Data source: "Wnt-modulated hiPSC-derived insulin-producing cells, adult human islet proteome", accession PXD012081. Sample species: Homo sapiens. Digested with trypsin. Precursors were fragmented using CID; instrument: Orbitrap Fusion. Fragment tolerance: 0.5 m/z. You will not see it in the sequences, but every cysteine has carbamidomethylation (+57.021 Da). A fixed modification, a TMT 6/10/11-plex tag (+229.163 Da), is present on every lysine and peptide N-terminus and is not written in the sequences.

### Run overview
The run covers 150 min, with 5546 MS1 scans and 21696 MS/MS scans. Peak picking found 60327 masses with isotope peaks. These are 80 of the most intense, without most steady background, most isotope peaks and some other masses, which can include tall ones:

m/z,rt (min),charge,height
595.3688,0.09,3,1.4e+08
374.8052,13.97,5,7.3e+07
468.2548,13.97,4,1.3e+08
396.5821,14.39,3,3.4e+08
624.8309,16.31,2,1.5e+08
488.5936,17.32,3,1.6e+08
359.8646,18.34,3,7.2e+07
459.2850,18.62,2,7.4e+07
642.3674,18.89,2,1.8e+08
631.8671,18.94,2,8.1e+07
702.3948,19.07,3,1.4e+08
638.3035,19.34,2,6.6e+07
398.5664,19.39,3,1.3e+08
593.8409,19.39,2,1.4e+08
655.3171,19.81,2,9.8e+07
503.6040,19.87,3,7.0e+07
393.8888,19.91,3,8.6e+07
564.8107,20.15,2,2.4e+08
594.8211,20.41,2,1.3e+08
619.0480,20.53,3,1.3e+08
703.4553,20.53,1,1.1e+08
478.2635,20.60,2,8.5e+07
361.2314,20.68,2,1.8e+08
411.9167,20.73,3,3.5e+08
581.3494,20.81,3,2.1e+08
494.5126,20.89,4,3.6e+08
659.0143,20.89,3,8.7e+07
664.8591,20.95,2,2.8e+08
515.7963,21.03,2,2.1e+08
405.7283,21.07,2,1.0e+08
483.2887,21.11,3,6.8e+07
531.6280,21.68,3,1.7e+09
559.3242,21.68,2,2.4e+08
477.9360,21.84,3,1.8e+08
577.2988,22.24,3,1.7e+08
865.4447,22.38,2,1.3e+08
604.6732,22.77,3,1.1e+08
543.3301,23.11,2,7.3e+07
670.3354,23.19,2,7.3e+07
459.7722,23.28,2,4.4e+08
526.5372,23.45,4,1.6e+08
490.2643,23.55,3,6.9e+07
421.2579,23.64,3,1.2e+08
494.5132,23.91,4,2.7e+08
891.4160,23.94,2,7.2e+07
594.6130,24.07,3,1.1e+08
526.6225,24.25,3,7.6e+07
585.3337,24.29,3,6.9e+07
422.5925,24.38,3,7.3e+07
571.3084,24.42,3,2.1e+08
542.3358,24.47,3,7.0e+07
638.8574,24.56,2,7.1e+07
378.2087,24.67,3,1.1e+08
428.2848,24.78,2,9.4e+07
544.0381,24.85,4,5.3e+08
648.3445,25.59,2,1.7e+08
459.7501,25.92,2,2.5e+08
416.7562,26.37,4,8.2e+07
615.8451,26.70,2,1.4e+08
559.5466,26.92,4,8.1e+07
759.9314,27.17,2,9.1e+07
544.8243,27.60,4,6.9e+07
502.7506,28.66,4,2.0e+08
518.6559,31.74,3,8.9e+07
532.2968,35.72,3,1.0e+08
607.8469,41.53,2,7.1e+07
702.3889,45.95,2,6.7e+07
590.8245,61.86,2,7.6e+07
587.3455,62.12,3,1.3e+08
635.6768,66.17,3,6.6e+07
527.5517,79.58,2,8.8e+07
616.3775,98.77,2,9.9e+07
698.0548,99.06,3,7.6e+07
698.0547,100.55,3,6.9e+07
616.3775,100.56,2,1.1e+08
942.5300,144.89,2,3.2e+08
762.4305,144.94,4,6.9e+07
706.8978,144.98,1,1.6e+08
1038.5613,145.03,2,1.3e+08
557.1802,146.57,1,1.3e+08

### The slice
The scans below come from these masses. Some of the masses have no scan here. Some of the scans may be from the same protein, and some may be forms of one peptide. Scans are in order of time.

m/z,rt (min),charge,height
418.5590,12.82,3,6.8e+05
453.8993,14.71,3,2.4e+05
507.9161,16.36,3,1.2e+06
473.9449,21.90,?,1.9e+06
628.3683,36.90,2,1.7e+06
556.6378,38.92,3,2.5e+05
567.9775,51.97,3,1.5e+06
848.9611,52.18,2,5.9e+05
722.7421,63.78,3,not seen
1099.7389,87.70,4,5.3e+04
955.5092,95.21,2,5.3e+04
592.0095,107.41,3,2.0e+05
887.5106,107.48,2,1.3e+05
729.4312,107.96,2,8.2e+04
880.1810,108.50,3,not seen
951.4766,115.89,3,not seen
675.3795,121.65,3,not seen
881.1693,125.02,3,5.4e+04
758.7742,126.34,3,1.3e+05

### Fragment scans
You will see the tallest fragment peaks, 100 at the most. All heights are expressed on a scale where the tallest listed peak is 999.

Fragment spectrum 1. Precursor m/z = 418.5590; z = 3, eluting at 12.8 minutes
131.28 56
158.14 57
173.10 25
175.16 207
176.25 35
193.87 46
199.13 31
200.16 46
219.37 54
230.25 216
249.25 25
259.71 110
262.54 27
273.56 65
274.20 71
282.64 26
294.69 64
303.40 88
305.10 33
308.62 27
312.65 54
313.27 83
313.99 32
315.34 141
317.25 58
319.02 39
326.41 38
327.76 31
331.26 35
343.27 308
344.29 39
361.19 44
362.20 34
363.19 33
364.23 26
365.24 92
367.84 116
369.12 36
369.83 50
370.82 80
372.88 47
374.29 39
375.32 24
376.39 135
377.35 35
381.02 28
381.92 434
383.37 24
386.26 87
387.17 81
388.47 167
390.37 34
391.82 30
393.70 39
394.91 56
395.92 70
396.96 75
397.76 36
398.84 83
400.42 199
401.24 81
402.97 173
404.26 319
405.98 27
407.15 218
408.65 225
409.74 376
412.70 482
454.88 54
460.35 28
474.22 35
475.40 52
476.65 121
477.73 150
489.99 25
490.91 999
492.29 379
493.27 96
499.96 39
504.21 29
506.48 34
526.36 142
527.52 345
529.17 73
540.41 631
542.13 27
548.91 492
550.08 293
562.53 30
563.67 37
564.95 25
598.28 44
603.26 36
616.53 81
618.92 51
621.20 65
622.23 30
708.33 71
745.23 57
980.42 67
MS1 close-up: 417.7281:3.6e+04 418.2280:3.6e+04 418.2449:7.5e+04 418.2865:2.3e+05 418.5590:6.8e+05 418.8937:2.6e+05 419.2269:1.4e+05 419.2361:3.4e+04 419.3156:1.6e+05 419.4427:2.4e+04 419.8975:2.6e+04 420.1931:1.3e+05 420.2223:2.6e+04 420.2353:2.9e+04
What each peak is:
- y1, 175.16
- y2, 274.20
- y4, 492.29
- y6, 708.33
- b1, 386.26
- b4^2, 381.92
- b6, 980.42
- b6^2, 490.91
- b7^2, 540.41
- y3-NH3, 404.26
- precursor-H2O^3, 412.70
- y4+i, 493.27
Interpretation: RCSEAFVR
Reliability: secure, 99%

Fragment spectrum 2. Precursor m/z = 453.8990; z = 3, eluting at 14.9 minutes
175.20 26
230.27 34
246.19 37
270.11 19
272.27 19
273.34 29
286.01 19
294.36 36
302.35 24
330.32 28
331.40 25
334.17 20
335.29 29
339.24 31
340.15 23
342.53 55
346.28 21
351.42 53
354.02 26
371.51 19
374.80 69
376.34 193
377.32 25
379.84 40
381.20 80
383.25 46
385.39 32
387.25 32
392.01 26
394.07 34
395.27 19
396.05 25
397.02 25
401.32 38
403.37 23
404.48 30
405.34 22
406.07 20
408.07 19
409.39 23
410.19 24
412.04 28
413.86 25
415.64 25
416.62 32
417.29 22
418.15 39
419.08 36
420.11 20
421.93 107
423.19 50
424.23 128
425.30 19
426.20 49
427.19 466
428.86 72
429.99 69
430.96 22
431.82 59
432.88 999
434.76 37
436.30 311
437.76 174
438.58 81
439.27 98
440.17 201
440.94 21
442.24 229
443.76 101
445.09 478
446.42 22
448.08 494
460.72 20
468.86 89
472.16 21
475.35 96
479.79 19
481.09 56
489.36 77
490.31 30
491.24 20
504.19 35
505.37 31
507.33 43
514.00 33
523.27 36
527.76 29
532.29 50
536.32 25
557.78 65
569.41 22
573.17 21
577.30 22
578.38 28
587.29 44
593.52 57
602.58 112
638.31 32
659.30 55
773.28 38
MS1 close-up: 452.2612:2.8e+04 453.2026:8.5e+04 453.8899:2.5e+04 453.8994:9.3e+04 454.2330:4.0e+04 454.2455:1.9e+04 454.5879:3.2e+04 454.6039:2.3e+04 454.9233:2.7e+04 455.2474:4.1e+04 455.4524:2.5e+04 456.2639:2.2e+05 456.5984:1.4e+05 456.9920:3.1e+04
What each peak is:
- y1, 175.20
- y2, 246.19
- y3, 383.25
- y4, 440.17
- y5, 587.29
- y8^2, 436.30
- b3, 602.58
- precursor-H2O^3, 448.08
Interpretation: VCLGNM[Oxidation]GHAR
Reliability: secure, 99%

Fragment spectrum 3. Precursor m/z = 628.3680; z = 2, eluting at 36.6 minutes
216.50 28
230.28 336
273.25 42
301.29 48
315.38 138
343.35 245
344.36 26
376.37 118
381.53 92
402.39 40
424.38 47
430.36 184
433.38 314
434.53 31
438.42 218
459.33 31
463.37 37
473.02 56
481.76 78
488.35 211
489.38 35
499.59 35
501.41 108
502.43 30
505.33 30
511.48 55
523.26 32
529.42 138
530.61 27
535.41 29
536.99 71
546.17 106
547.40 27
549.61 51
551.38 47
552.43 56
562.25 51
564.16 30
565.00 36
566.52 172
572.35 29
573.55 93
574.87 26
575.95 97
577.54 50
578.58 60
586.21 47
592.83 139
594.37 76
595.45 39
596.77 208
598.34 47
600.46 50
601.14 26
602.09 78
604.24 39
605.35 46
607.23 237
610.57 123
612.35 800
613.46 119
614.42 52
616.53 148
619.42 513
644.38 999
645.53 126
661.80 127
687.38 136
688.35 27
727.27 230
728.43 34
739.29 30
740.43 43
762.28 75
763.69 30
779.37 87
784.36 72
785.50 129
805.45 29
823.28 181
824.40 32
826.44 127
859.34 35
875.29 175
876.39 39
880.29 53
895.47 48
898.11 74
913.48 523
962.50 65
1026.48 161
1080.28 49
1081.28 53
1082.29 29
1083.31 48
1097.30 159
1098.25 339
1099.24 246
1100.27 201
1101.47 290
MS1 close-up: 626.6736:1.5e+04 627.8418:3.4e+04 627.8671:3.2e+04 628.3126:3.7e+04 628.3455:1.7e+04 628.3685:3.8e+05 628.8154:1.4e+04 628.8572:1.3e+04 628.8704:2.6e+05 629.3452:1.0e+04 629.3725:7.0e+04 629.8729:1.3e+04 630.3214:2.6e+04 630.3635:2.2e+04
What each peak is: none made
Interpretation: unidentified

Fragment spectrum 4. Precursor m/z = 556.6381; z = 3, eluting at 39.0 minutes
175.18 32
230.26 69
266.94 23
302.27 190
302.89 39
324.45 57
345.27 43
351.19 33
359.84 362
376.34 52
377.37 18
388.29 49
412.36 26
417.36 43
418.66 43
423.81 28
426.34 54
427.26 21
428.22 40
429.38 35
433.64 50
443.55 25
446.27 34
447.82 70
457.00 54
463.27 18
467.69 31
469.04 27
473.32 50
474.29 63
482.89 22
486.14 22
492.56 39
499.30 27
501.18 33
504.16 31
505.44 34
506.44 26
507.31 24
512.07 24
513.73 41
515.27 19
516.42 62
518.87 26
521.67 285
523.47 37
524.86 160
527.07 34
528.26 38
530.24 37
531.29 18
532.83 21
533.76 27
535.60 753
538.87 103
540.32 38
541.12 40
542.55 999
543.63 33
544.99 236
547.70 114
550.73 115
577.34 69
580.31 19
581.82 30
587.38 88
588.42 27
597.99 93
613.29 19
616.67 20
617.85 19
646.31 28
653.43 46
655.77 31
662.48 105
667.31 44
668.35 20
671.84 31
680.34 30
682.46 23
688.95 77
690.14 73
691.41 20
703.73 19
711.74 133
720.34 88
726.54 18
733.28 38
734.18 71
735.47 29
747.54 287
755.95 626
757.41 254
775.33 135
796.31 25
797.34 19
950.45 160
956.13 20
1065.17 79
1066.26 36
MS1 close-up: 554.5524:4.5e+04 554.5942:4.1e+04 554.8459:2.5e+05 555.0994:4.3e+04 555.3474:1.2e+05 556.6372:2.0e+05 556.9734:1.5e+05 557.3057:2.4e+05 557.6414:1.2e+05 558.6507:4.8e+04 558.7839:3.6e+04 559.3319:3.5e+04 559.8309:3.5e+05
What each peak is:
- y1, 175.18
- y3^2, 302.27
- y4^2, 359.84
- y8^2, 597.99
- y9^2, 662.48
- b2, 474.29
- b3, 587.38
- b4, 734.18
- b6, 950.45
- b8^2, 711.74
- b9^2, 747.54
- precursor-H2O^3, 550.73
- b3+i, 588.42
Interpretation: DELFTDDKAR
Reliability: secure, 99%

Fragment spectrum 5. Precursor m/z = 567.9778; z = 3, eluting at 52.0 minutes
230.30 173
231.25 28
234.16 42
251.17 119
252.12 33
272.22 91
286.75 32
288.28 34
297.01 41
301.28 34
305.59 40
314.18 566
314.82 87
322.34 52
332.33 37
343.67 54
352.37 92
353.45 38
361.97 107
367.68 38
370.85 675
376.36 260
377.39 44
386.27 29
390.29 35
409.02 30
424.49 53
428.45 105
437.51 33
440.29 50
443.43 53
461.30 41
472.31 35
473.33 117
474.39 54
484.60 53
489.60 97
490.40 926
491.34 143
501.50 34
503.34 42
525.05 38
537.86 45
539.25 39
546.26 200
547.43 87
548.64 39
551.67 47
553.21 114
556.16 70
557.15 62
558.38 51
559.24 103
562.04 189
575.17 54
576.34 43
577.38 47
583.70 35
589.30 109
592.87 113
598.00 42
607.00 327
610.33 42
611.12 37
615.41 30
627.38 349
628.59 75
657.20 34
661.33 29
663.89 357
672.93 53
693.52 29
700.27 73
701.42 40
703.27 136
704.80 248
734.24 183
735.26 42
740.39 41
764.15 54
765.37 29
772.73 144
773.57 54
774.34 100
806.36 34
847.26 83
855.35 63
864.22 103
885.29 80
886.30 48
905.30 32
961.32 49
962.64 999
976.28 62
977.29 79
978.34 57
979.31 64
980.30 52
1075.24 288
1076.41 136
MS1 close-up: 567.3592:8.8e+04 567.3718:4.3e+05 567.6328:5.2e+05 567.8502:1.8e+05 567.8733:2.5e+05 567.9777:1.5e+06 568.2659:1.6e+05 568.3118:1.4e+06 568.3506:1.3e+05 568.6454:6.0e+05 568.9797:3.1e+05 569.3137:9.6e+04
What each peak is:
- y1, 376.36
- y2, 490.40
- y3, 627.38
- y3^2, 314.18
- y4^2, 370.85
- y5^2, 428.45
- b1, 390.29
- b2, 503.34
- b4, 734.24
- b6, 962.64
- b8^2, 607.00
- b9^2, 663.89
- precursor-H2O^3, 562.04
- y1+i, 377.39
- y2+i, 491.34
- b4+i, 735.26
Interpretation: CLCAIDIHNK
Reliability: secure, 99%

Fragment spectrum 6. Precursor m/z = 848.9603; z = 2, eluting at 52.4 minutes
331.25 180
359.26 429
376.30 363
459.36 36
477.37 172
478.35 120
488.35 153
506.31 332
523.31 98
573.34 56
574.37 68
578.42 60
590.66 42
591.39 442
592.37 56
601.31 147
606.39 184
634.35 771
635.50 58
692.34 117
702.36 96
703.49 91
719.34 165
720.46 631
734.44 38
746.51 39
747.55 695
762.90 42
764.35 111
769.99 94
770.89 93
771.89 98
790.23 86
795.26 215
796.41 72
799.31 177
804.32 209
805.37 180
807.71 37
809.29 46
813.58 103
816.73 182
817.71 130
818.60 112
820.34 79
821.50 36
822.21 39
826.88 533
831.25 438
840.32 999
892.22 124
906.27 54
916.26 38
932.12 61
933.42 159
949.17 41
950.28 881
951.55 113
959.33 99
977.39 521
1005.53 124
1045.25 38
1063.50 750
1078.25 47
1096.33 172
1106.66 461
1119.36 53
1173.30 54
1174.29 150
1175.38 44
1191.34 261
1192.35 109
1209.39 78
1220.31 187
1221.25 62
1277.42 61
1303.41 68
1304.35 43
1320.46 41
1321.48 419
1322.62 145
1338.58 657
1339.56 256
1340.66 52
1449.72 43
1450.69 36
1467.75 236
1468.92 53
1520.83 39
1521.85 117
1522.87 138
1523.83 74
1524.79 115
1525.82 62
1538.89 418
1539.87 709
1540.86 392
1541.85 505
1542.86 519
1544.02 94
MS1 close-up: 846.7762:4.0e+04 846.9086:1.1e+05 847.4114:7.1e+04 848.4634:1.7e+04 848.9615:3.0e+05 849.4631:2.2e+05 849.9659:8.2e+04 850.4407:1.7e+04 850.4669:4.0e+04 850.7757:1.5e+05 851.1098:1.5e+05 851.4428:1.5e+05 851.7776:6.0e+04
What each peak is:
- y1, 376.30
- y3, 578.42
- y4, 692.34
- y6, 933.42
- y7, 1096.33
- y9, 1338.58
- b1, 359.26
- b2, 488.35
- b3, 601.31
- b4, 764.35
- b5, 892.22
- b6, 1005.53
- b7, 1119.36
- b9, 1321.48
- b4-H2O, 746.51
- a1, 331.25
- a3, 573.34
- precursor-H2O^2, 840.32
- b9+i, 1322.62
- y9+i, 1339.56
Interpretation: EEIYQLNSDK
Reliability: probable, 95%

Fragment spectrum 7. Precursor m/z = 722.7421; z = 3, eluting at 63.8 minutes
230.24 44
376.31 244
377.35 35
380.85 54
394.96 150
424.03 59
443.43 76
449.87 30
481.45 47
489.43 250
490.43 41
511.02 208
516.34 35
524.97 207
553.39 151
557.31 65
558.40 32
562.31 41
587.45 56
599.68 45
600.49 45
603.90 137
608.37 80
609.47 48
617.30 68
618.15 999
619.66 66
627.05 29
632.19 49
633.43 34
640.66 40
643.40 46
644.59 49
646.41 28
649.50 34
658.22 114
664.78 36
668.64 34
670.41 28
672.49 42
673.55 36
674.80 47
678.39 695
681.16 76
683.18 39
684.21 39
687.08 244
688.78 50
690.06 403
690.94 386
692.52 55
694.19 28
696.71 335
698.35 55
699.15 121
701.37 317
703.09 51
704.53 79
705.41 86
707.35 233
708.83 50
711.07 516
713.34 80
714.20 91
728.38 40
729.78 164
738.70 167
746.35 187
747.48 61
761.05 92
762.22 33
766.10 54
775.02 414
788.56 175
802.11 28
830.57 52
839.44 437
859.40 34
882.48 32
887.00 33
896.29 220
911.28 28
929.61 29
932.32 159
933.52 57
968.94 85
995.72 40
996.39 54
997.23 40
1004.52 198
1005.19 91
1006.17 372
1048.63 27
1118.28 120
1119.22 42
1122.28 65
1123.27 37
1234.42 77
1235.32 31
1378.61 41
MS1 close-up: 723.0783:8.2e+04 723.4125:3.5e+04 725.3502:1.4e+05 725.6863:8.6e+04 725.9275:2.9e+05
What each peak is:
- y1, 376.31
- y2, 489.43
- y4, 746.35
- y5, 932.32
- y9, 1378.61
- y9^2, 690.06
- b1, 587.45
- b3, 788.56
- b3^2, 394.96
- b5, 1048.63
- b5^2, 524.97
- b6^2, 553.39
- b8^2, 711.07
- b9^2, 775.02
- b10^2, 839.44
- b11^2, 896.29
- y4-H2O, 728.38
- a2, 646.41
- b7^2 or y3, 618.15
- y1+i, 377.35
- y2+i, 490.43
- y4+i, 747.48
- y5+i, 933.52
Interpretation: KSNPYGEWQEIK
Reliability: secure, 99%

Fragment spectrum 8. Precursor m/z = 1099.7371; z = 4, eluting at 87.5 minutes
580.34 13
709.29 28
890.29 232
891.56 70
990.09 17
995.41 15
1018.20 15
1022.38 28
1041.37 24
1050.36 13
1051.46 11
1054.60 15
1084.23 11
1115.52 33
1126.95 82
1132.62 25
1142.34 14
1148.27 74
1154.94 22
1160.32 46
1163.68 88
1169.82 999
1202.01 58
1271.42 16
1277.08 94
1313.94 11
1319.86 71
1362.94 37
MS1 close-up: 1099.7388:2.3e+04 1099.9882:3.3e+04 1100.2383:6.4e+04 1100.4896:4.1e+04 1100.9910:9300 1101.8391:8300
What each peak is:
- y7, 890.29
- b17^2, 1115.52
- b25^3, 1041.37
- b27^3, 1126.95
- b28^3, 1169.82
- b29^3, 1202.01
- b31^3, 1277.08
- b33^3, 1362.94
- b18-H2O^2, 1154.94
- b28-H2O^3 or b18^2, 1163.68
Interpretation: LM[Oxidation]DILYASEEHEGHTEEPEAEEQAHEQQPPQQEEY
Reliability: probable, 90%

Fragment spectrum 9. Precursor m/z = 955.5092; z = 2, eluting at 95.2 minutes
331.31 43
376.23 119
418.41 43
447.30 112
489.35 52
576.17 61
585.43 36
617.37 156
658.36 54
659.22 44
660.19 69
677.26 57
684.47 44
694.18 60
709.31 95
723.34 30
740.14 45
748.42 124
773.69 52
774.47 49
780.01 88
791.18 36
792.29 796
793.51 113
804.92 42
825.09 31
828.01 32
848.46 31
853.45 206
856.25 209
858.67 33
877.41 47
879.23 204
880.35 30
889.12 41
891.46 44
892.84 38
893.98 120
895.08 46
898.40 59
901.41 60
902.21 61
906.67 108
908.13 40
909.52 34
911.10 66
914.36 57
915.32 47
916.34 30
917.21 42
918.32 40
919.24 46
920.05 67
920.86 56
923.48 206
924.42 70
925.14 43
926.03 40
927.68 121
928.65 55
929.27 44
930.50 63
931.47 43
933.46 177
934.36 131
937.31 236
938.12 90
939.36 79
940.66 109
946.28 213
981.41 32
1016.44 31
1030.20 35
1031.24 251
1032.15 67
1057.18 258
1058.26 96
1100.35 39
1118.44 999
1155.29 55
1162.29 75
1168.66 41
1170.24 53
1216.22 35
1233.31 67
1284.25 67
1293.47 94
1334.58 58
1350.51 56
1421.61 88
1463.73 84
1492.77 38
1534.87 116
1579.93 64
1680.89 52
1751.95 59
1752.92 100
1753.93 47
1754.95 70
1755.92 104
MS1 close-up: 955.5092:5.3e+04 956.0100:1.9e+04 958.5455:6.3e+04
What each peak is:
- y1, 376.23
- y2, 447.30
- y4, 617.37
- y5, 748.42
- y7, 1031.24
- y8, 1118.44
- y10, 1334.58
- y11, 1421.61
- y12, 1492.77
- b1, 331.31
- b3, 489.35
- b4, 576.17
- b5, 677.26
- b6, 792.29
- b7, 879.23
- b10, 1293.47
- b11, 1350.51
- b12, 1463.73
- b13, 1534.87
- precursor-H2O^2, 946.28
- b7+i, 880.35
- y7+i, 1032.15
Interpretation: TSASTDSPWMGLAK
Reliability: secure, 99%

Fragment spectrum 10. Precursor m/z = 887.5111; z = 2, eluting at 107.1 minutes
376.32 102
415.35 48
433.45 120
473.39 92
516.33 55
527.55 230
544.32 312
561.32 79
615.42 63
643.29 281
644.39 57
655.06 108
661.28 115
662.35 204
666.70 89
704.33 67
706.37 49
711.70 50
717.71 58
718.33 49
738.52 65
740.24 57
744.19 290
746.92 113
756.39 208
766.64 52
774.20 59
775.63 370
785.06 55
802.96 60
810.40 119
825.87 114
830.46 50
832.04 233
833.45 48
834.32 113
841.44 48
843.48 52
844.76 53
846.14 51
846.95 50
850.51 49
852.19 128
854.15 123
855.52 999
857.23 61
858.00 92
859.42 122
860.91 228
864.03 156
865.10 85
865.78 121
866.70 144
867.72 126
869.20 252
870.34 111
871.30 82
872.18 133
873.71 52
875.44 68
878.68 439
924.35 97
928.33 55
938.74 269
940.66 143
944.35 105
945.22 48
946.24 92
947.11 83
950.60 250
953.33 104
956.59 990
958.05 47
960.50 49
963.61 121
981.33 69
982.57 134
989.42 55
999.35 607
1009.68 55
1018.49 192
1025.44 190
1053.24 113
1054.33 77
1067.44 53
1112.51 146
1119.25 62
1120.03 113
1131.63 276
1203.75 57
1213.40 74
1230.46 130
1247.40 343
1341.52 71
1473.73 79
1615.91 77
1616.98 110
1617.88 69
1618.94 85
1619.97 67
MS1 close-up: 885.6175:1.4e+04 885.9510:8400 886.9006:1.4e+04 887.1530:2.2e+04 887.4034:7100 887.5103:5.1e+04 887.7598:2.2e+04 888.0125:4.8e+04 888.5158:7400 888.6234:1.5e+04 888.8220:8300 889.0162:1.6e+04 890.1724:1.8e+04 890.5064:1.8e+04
What each peak is:
- y1, 376.32
- y3, 561.32
- y4, 662.35
- y5, 775.63
- y7, 1018.49
- y8, 1131.63
- y11, 1473.73
- b3, 544.32
- b4, 643.29
- b5, 756.39
- b7, 999.35
- b8, 1112.51
- b5-H2O, 738.52
- a3, 516.33
- a4, 615.42
- precursor-H2O^2, 878.68
Interpretation: ANEVLENLTQGK
Reliability: secure, 98%

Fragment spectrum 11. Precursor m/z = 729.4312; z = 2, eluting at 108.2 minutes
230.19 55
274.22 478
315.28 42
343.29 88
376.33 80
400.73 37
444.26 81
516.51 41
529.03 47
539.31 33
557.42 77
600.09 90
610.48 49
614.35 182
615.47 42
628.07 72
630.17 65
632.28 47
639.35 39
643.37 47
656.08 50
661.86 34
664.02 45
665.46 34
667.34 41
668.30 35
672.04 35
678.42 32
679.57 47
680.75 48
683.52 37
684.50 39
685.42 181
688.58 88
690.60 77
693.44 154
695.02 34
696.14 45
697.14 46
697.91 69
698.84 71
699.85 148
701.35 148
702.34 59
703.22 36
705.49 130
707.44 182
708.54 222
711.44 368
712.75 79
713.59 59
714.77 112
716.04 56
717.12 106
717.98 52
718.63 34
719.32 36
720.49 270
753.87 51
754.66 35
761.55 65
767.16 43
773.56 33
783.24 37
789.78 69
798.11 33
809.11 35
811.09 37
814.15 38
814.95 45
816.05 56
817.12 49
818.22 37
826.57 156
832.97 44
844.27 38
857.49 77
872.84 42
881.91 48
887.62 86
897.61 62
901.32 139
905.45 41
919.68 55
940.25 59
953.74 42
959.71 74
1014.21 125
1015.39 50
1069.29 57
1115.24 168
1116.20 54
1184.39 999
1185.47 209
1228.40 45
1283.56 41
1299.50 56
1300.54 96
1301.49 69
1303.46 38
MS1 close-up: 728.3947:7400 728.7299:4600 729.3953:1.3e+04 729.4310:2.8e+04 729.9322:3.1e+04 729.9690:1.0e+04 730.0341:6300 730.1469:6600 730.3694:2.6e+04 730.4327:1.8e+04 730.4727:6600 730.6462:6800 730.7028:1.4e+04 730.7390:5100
What each peak is:
- y2, 274.22
- y5, 632.28
- y8, 901.32
- y9, 1014.21
- b1, 343.29
- b2, 444.26
- b3, 557.42
- b4, 614.35
- b6, 826.57
- b9, 1184.39
- b10, 1283.56
- b3-H2O, 539.31
- a1, 315.28
- precursor-H2O^2, 720.49
- b4+i, 615.47
- y9+i, 1015.39
- b9+i, 1185.47
Interpretation: LTLGLVNEDVR
Reliability: secure, 99%

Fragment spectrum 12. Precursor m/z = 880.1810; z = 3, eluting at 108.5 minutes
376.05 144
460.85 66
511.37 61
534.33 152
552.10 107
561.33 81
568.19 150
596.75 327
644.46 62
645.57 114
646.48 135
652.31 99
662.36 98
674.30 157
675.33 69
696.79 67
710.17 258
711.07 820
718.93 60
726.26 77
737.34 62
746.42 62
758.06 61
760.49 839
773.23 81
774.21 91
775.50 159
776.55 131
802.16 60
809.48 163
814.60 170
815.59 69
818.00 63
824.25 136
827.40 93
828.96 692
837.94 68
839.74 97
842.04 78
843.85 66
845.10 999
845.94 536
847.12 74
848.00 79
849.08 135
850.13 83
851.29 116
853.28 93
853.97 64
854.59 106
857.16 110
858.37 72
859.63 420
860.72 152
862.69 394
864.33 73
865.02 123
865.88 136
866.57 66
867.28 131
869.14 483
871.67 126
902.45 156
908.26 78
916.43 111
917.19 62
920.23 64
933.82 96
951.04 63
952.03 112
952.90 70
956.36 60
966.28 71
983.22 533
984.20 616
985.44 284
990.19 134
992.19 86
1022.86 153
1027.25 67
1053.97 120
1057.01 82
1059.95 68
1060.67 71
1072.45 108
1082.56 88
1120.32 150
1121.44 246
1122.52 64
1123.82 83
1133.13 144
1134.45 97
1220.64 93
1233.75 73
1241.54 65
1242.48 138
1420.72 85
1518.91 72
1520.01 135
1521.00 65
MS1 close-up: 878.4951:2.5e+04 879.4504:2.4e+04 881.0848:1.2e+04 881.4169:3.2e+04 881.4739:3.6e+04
What each peak is:
- y5, 674.30
- y6, 773.23
- y9, 1120.32
- y14^2, 809.48
- y15^2, 859.63
- b4, 920.23
- b6, 1134.45
- b7^2, 596.75
- b9^2, 710.17
- b10, 1518.91
- b11^2, 828.96
- b13^2, 933.82
- y8-NH3, 966.28
- b4-H2O, 902.45
- y8 or b14^2, 983.22
- y5+i, 675.33
Interpretation: KYVATLGVEVHPLVFHTNR
Reliability: secure, 99%

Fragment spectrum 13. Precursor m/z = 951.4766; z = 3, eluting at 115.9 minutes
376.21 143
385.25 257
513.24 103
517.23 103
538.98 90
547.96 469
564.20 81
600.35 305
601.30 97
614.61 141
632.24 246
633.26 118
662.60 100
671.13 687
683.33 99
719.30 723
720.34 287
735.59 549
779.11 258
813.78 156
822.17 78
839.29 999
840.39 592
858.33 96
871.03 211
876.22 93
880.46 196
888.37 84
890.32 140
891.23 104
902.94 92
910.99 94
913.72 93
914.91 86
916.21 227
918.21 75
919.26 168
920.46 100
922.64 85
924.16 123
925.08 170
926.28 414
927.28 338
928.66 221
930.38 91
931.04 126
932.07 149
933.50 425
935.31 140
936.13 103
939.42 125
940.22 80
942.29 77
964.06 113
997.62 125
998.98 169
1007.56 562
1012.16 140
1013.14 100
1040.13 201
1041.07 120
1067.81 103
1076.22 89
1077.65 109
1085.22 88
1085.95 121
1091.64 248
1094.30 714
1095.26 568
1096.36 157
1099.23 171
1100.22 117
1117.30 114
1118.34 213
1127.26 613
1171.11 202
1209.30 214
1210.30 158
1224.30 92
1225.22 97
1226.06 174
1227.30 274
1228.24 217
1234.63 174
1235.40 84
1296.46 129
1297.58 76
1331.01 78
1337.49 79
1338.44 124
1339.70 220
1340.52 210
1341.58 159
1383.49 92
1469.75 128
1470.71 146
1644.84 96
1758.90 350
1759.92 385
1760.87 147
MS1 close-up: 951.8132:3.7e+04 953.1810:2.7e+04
What each peak is:
- y3, 385.25
- y4, 513.24
- y5, 600.35
- y6, 671.13
- y8, 839.29
- y9, 926.28
- y11, 1094.30
- y11^2, 547.96
- y13, 1296.46
- y14, 1383.49
- y20^2, 1067.81
- b3, 517.23
- b4, 632.24
- b5, 719.30
- b9, 1227.30
- b11, 1469.75
- b12^2, 779.11
- b14, 1758.90
- b15^2, 928.66
- b16^2, 964.06
- b17^2, 1007.56
- b19^2, 1091.64
- b20^2, 1127.26
- b22^2, 1234.63
- b24^2, 1339.70
- b14-H2O^2, 871.03
- y5+i, 601.30
- b4+i, 633.26
- b5+i, 720.34
- y8+i, 840.39
- y11+i, 1095.26
- b9+i, 1228.24
- y13+i, 1297.58
- b11+i, 1470.71
- b14+i, 1759.92
Interpretation: STVDSPPWQLESSDPASPAASQPLR
Reliability: secure, 99%

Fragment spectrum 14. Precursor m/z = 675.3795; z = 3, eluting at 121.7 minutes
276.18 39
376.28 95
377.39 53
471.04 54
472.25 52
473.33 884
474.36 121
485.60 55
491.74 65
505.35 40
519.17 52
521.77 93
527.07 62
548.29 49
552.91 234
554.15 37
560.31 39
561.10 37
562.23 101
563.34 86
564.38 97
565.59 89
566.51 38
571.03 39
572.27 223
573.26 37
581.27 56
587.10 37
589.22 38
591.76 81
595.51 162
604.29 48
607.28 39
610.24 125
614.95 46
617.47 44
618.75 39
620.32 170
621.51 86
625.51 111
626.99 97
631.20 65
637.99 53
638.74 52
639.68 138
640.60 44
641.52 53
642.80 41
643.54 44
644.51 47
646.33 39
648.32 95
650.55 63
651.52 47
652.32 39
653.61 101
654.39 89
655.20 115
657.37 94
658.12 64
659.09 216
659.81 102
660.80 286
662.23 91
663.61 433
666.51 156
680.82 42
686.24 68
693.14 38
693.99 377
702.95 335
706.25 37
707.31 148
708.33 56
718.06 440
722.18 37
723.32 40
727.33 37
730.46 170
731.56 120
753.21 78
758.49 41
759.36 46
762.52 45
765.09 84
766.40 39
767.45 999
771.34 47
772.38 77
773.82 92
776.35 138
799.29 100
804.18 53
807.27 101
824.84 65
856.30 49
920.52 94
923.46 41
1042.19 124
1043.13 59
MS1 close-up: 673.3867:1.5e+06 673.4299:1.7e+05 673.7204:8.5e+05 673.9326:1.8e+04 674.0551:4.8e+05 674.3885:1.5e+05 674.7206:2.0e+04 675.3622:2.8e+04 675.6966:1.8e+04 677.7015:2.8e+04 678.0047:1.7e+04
What each peak is:
- y1, 376.28
- y2, 473.33
- y3, 620.32
- y4, 707.31
- b4, 686.24
- b5, 799.29
- b6, 856.30
- b8^2, 521.77
- b9^2, 595.51
- b10^2, 659.81
- b11^2, 702.95
- b12^2, 776.35
- b11-H2O^2, 693.99
- b12-H2O^2, 767.45
- y2+i, 474.36
- y3+i, 621.51
- y4+i, 708.33
Interpretation: IQSQIGGEFQSFPK
Reliability: uncertain, 45%
Runners-up: LQSQIGGEFQSFPK (uncertain, 45%)
Leucine and isoleucine cannot be told apart here.

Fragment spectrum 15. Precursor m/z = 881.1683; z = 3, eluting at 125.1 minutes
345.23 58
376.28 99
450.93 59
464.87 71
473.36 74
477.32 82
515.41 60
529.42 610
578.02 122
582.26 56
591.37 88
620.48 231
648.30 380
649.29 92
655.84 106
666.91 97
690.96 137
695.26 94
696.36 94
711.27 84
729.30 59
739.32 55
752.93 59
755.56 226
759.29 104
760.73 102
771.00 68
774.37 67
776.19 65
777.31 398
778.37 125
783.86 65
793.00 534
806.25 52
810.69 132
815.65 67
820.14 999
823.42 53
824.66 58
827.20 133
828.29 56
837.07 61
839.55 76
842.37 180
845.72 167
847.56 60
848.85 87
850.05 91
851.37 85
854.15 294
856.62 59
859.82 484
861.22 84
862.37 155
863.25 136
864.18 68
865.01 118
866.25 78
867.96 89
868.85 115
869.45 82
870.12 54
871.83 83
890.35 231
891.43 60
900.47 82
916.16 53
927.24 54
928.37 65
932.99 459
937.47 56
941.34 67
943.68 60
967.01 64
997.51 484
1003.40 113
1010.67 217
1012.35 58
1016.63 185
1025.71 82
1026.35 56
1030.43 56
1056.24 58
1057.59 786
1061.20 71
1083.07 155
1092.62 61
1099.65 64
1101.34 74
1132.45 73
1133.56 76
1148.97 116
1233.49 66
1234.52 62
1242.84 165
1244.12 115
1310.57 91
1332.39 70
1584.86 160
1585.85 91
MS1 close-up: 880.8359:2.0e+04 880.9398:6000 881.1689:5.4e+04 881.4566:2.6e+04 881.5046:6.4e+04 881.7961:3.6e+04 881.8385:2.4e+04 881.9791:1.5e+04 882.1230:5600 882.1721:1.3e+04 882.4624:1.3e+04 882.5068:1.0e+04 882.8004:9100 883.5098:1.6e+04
What each peak is:
- y1, 376.28
- y2, 477.32
- y3, 591.37
- y4, 648.30
- y5, 777.31
- y6, 890.35
- y7, 1003.40
- y8, 1132.45
- y12, 1584.86
- y12^2, 793.00
- y15^2, 1092.62
- y16^2, 1148.97
- b1, 345.23
- b4^2, 464.87
- b5, 1057.59
- b5^2, 529.42
- b6^2, 578.02
- b8^2, 690.96
- b9^2, 755.56
- b10^2, 820.14
- b12^2, 932.99
- b13^2, 997.51
- b15^2, 1083.07
- b16^2, 1133.56
- y5-H2O, 759.29
- y12-H2O^2, 783.86
- b11-NH3^2 or b11-H2O^2, 867.96
- y4+i, 649.29
- y5+i, 778.37
- y6+i, 891.43
- y12+i, 1585.85
Interpretation: DLKLEPPEEEIIEGNTK
Reliability: secure, 99%

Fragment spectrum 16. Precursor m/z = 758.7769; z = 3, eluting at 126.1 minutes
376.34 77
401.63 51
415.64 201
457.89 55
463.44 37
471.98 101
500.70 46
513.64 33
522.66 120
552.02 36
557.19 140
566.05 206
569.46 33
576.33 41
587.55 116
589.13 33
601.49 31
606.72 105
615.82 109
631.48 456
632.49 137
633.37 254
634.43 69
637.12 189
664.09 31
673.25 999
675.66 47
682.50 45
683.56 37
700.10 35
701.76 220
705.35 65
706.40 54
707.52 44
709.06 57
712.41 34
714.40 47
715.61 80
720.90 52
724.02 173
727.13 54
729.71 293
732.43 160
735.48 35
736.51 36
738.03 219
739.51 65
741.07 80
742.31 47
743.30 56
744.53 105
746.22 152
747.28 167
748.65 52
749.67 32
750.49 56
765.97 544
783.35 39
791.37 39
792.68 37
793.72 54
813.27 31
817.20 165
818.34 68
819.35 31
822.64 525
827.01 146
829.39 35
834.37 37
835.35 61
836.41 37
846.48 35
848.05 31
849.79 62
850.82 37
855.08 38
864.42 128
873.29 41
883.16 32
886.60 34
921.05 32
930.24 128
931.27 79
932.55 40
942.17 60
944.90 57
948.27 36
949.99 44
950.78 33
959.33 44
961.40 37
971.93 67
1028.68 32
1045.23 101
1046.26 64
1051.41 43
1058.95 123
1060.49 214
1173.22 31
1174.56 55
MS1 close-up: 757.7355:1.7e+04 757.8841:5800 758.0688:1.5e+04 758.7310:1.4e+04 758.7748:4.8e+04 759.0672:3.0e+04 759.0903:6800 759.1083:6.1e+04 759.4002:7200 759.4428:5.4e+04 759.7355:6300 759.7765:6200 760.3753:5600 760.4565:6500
What each peak is:
- y6, 633.37
- y7, 746.22
- y8, 817.20
- y9, 930.24
- y10, 1045.23
- b3, 829.39
- b3^2, 415.64
- b4^2, 471.98
- b6^2, 566.05
- b8^2, 673.25
- b9^2, 729.71
- y6+i, 634.43
- y8+i, 818.34
- y9+i, 931.27
- y10+i, 1046.26
Interpretation: KIEITSVDLALGNETGR
Reliability: secure, 99%

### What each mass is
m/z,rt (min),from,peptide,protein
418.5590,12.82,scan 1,RCSEAFVR,CPT2
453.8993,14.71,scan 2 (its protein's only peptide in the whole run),VCLGNM[Oxidation]GHAR,IFT140 (rests on one peptide)
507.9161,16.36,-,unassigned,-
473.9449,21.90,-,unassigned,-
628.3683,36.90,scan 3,unassigned,-
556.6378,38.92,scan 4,DELFTDDKAR,CPT2
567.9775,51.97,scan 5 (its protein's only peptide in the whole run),CLCAIDIHNK,ERG28 (rests on one peptide)
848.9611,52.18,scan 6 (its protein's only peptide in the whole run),EEIYQLNSDK,AMACR (rests on one peptide)
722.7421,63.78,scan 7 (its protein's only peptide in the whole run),KSNPYGEWQEIK,WBP4 (rests on one peptide)
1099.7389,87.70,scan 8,LM[Oxidation]DILYASEEHEGHTEEPEAEEQAHEQQPPQQEEY,MAPRE2
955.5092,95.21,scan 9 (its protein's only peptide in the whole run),TSASTDSPWMGLAK,ZFYVE1 (rests on one peptide)
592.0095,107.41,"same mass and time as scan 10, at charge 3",ANEVLENLTQGK,TRAPPC11
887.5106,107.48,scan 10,ANEVLENLTQGK,TRAPPC11
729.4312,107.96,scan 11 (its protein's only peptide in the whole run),LTLGLVNEDVR,SMCR8 (rests on one peptide)
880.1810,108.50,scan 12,KYVATLGVEVHPLVFHTNR,RAN
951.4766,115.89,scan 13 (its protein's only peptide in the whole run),STVDSPPWQLESSDPASPAASQPLR,CCDC88C (rests on one peptide)
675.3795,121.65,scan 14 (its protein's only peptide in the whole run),IQSQIGGEFQSFPK (I or L uncertain),SLC25A51 (or a close relative) (rests on one peptide)
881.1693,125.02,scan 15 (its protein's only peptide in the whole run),DLKLEPPEEEIIEGNTK,NECAB1 (rests on one peptide)
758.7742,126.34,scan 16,KIEITSVDLALGNETGR,TRAPPC11

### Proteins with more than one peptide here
- Scans 1 and 4: 2 peptides of Carnitine O-palmitoyltransferase 2, mitochondrial (CPT2, P23786). These scans cover residues 232-241 and 511-518 of its 658 residues.
- Scans 10 and 16: 2 peptides of Trafficking protein particle complex subunit 11 (TRAPPC11, Q7Z392). These scans cover residues 645-656 and 681-697 of its 1133 residues.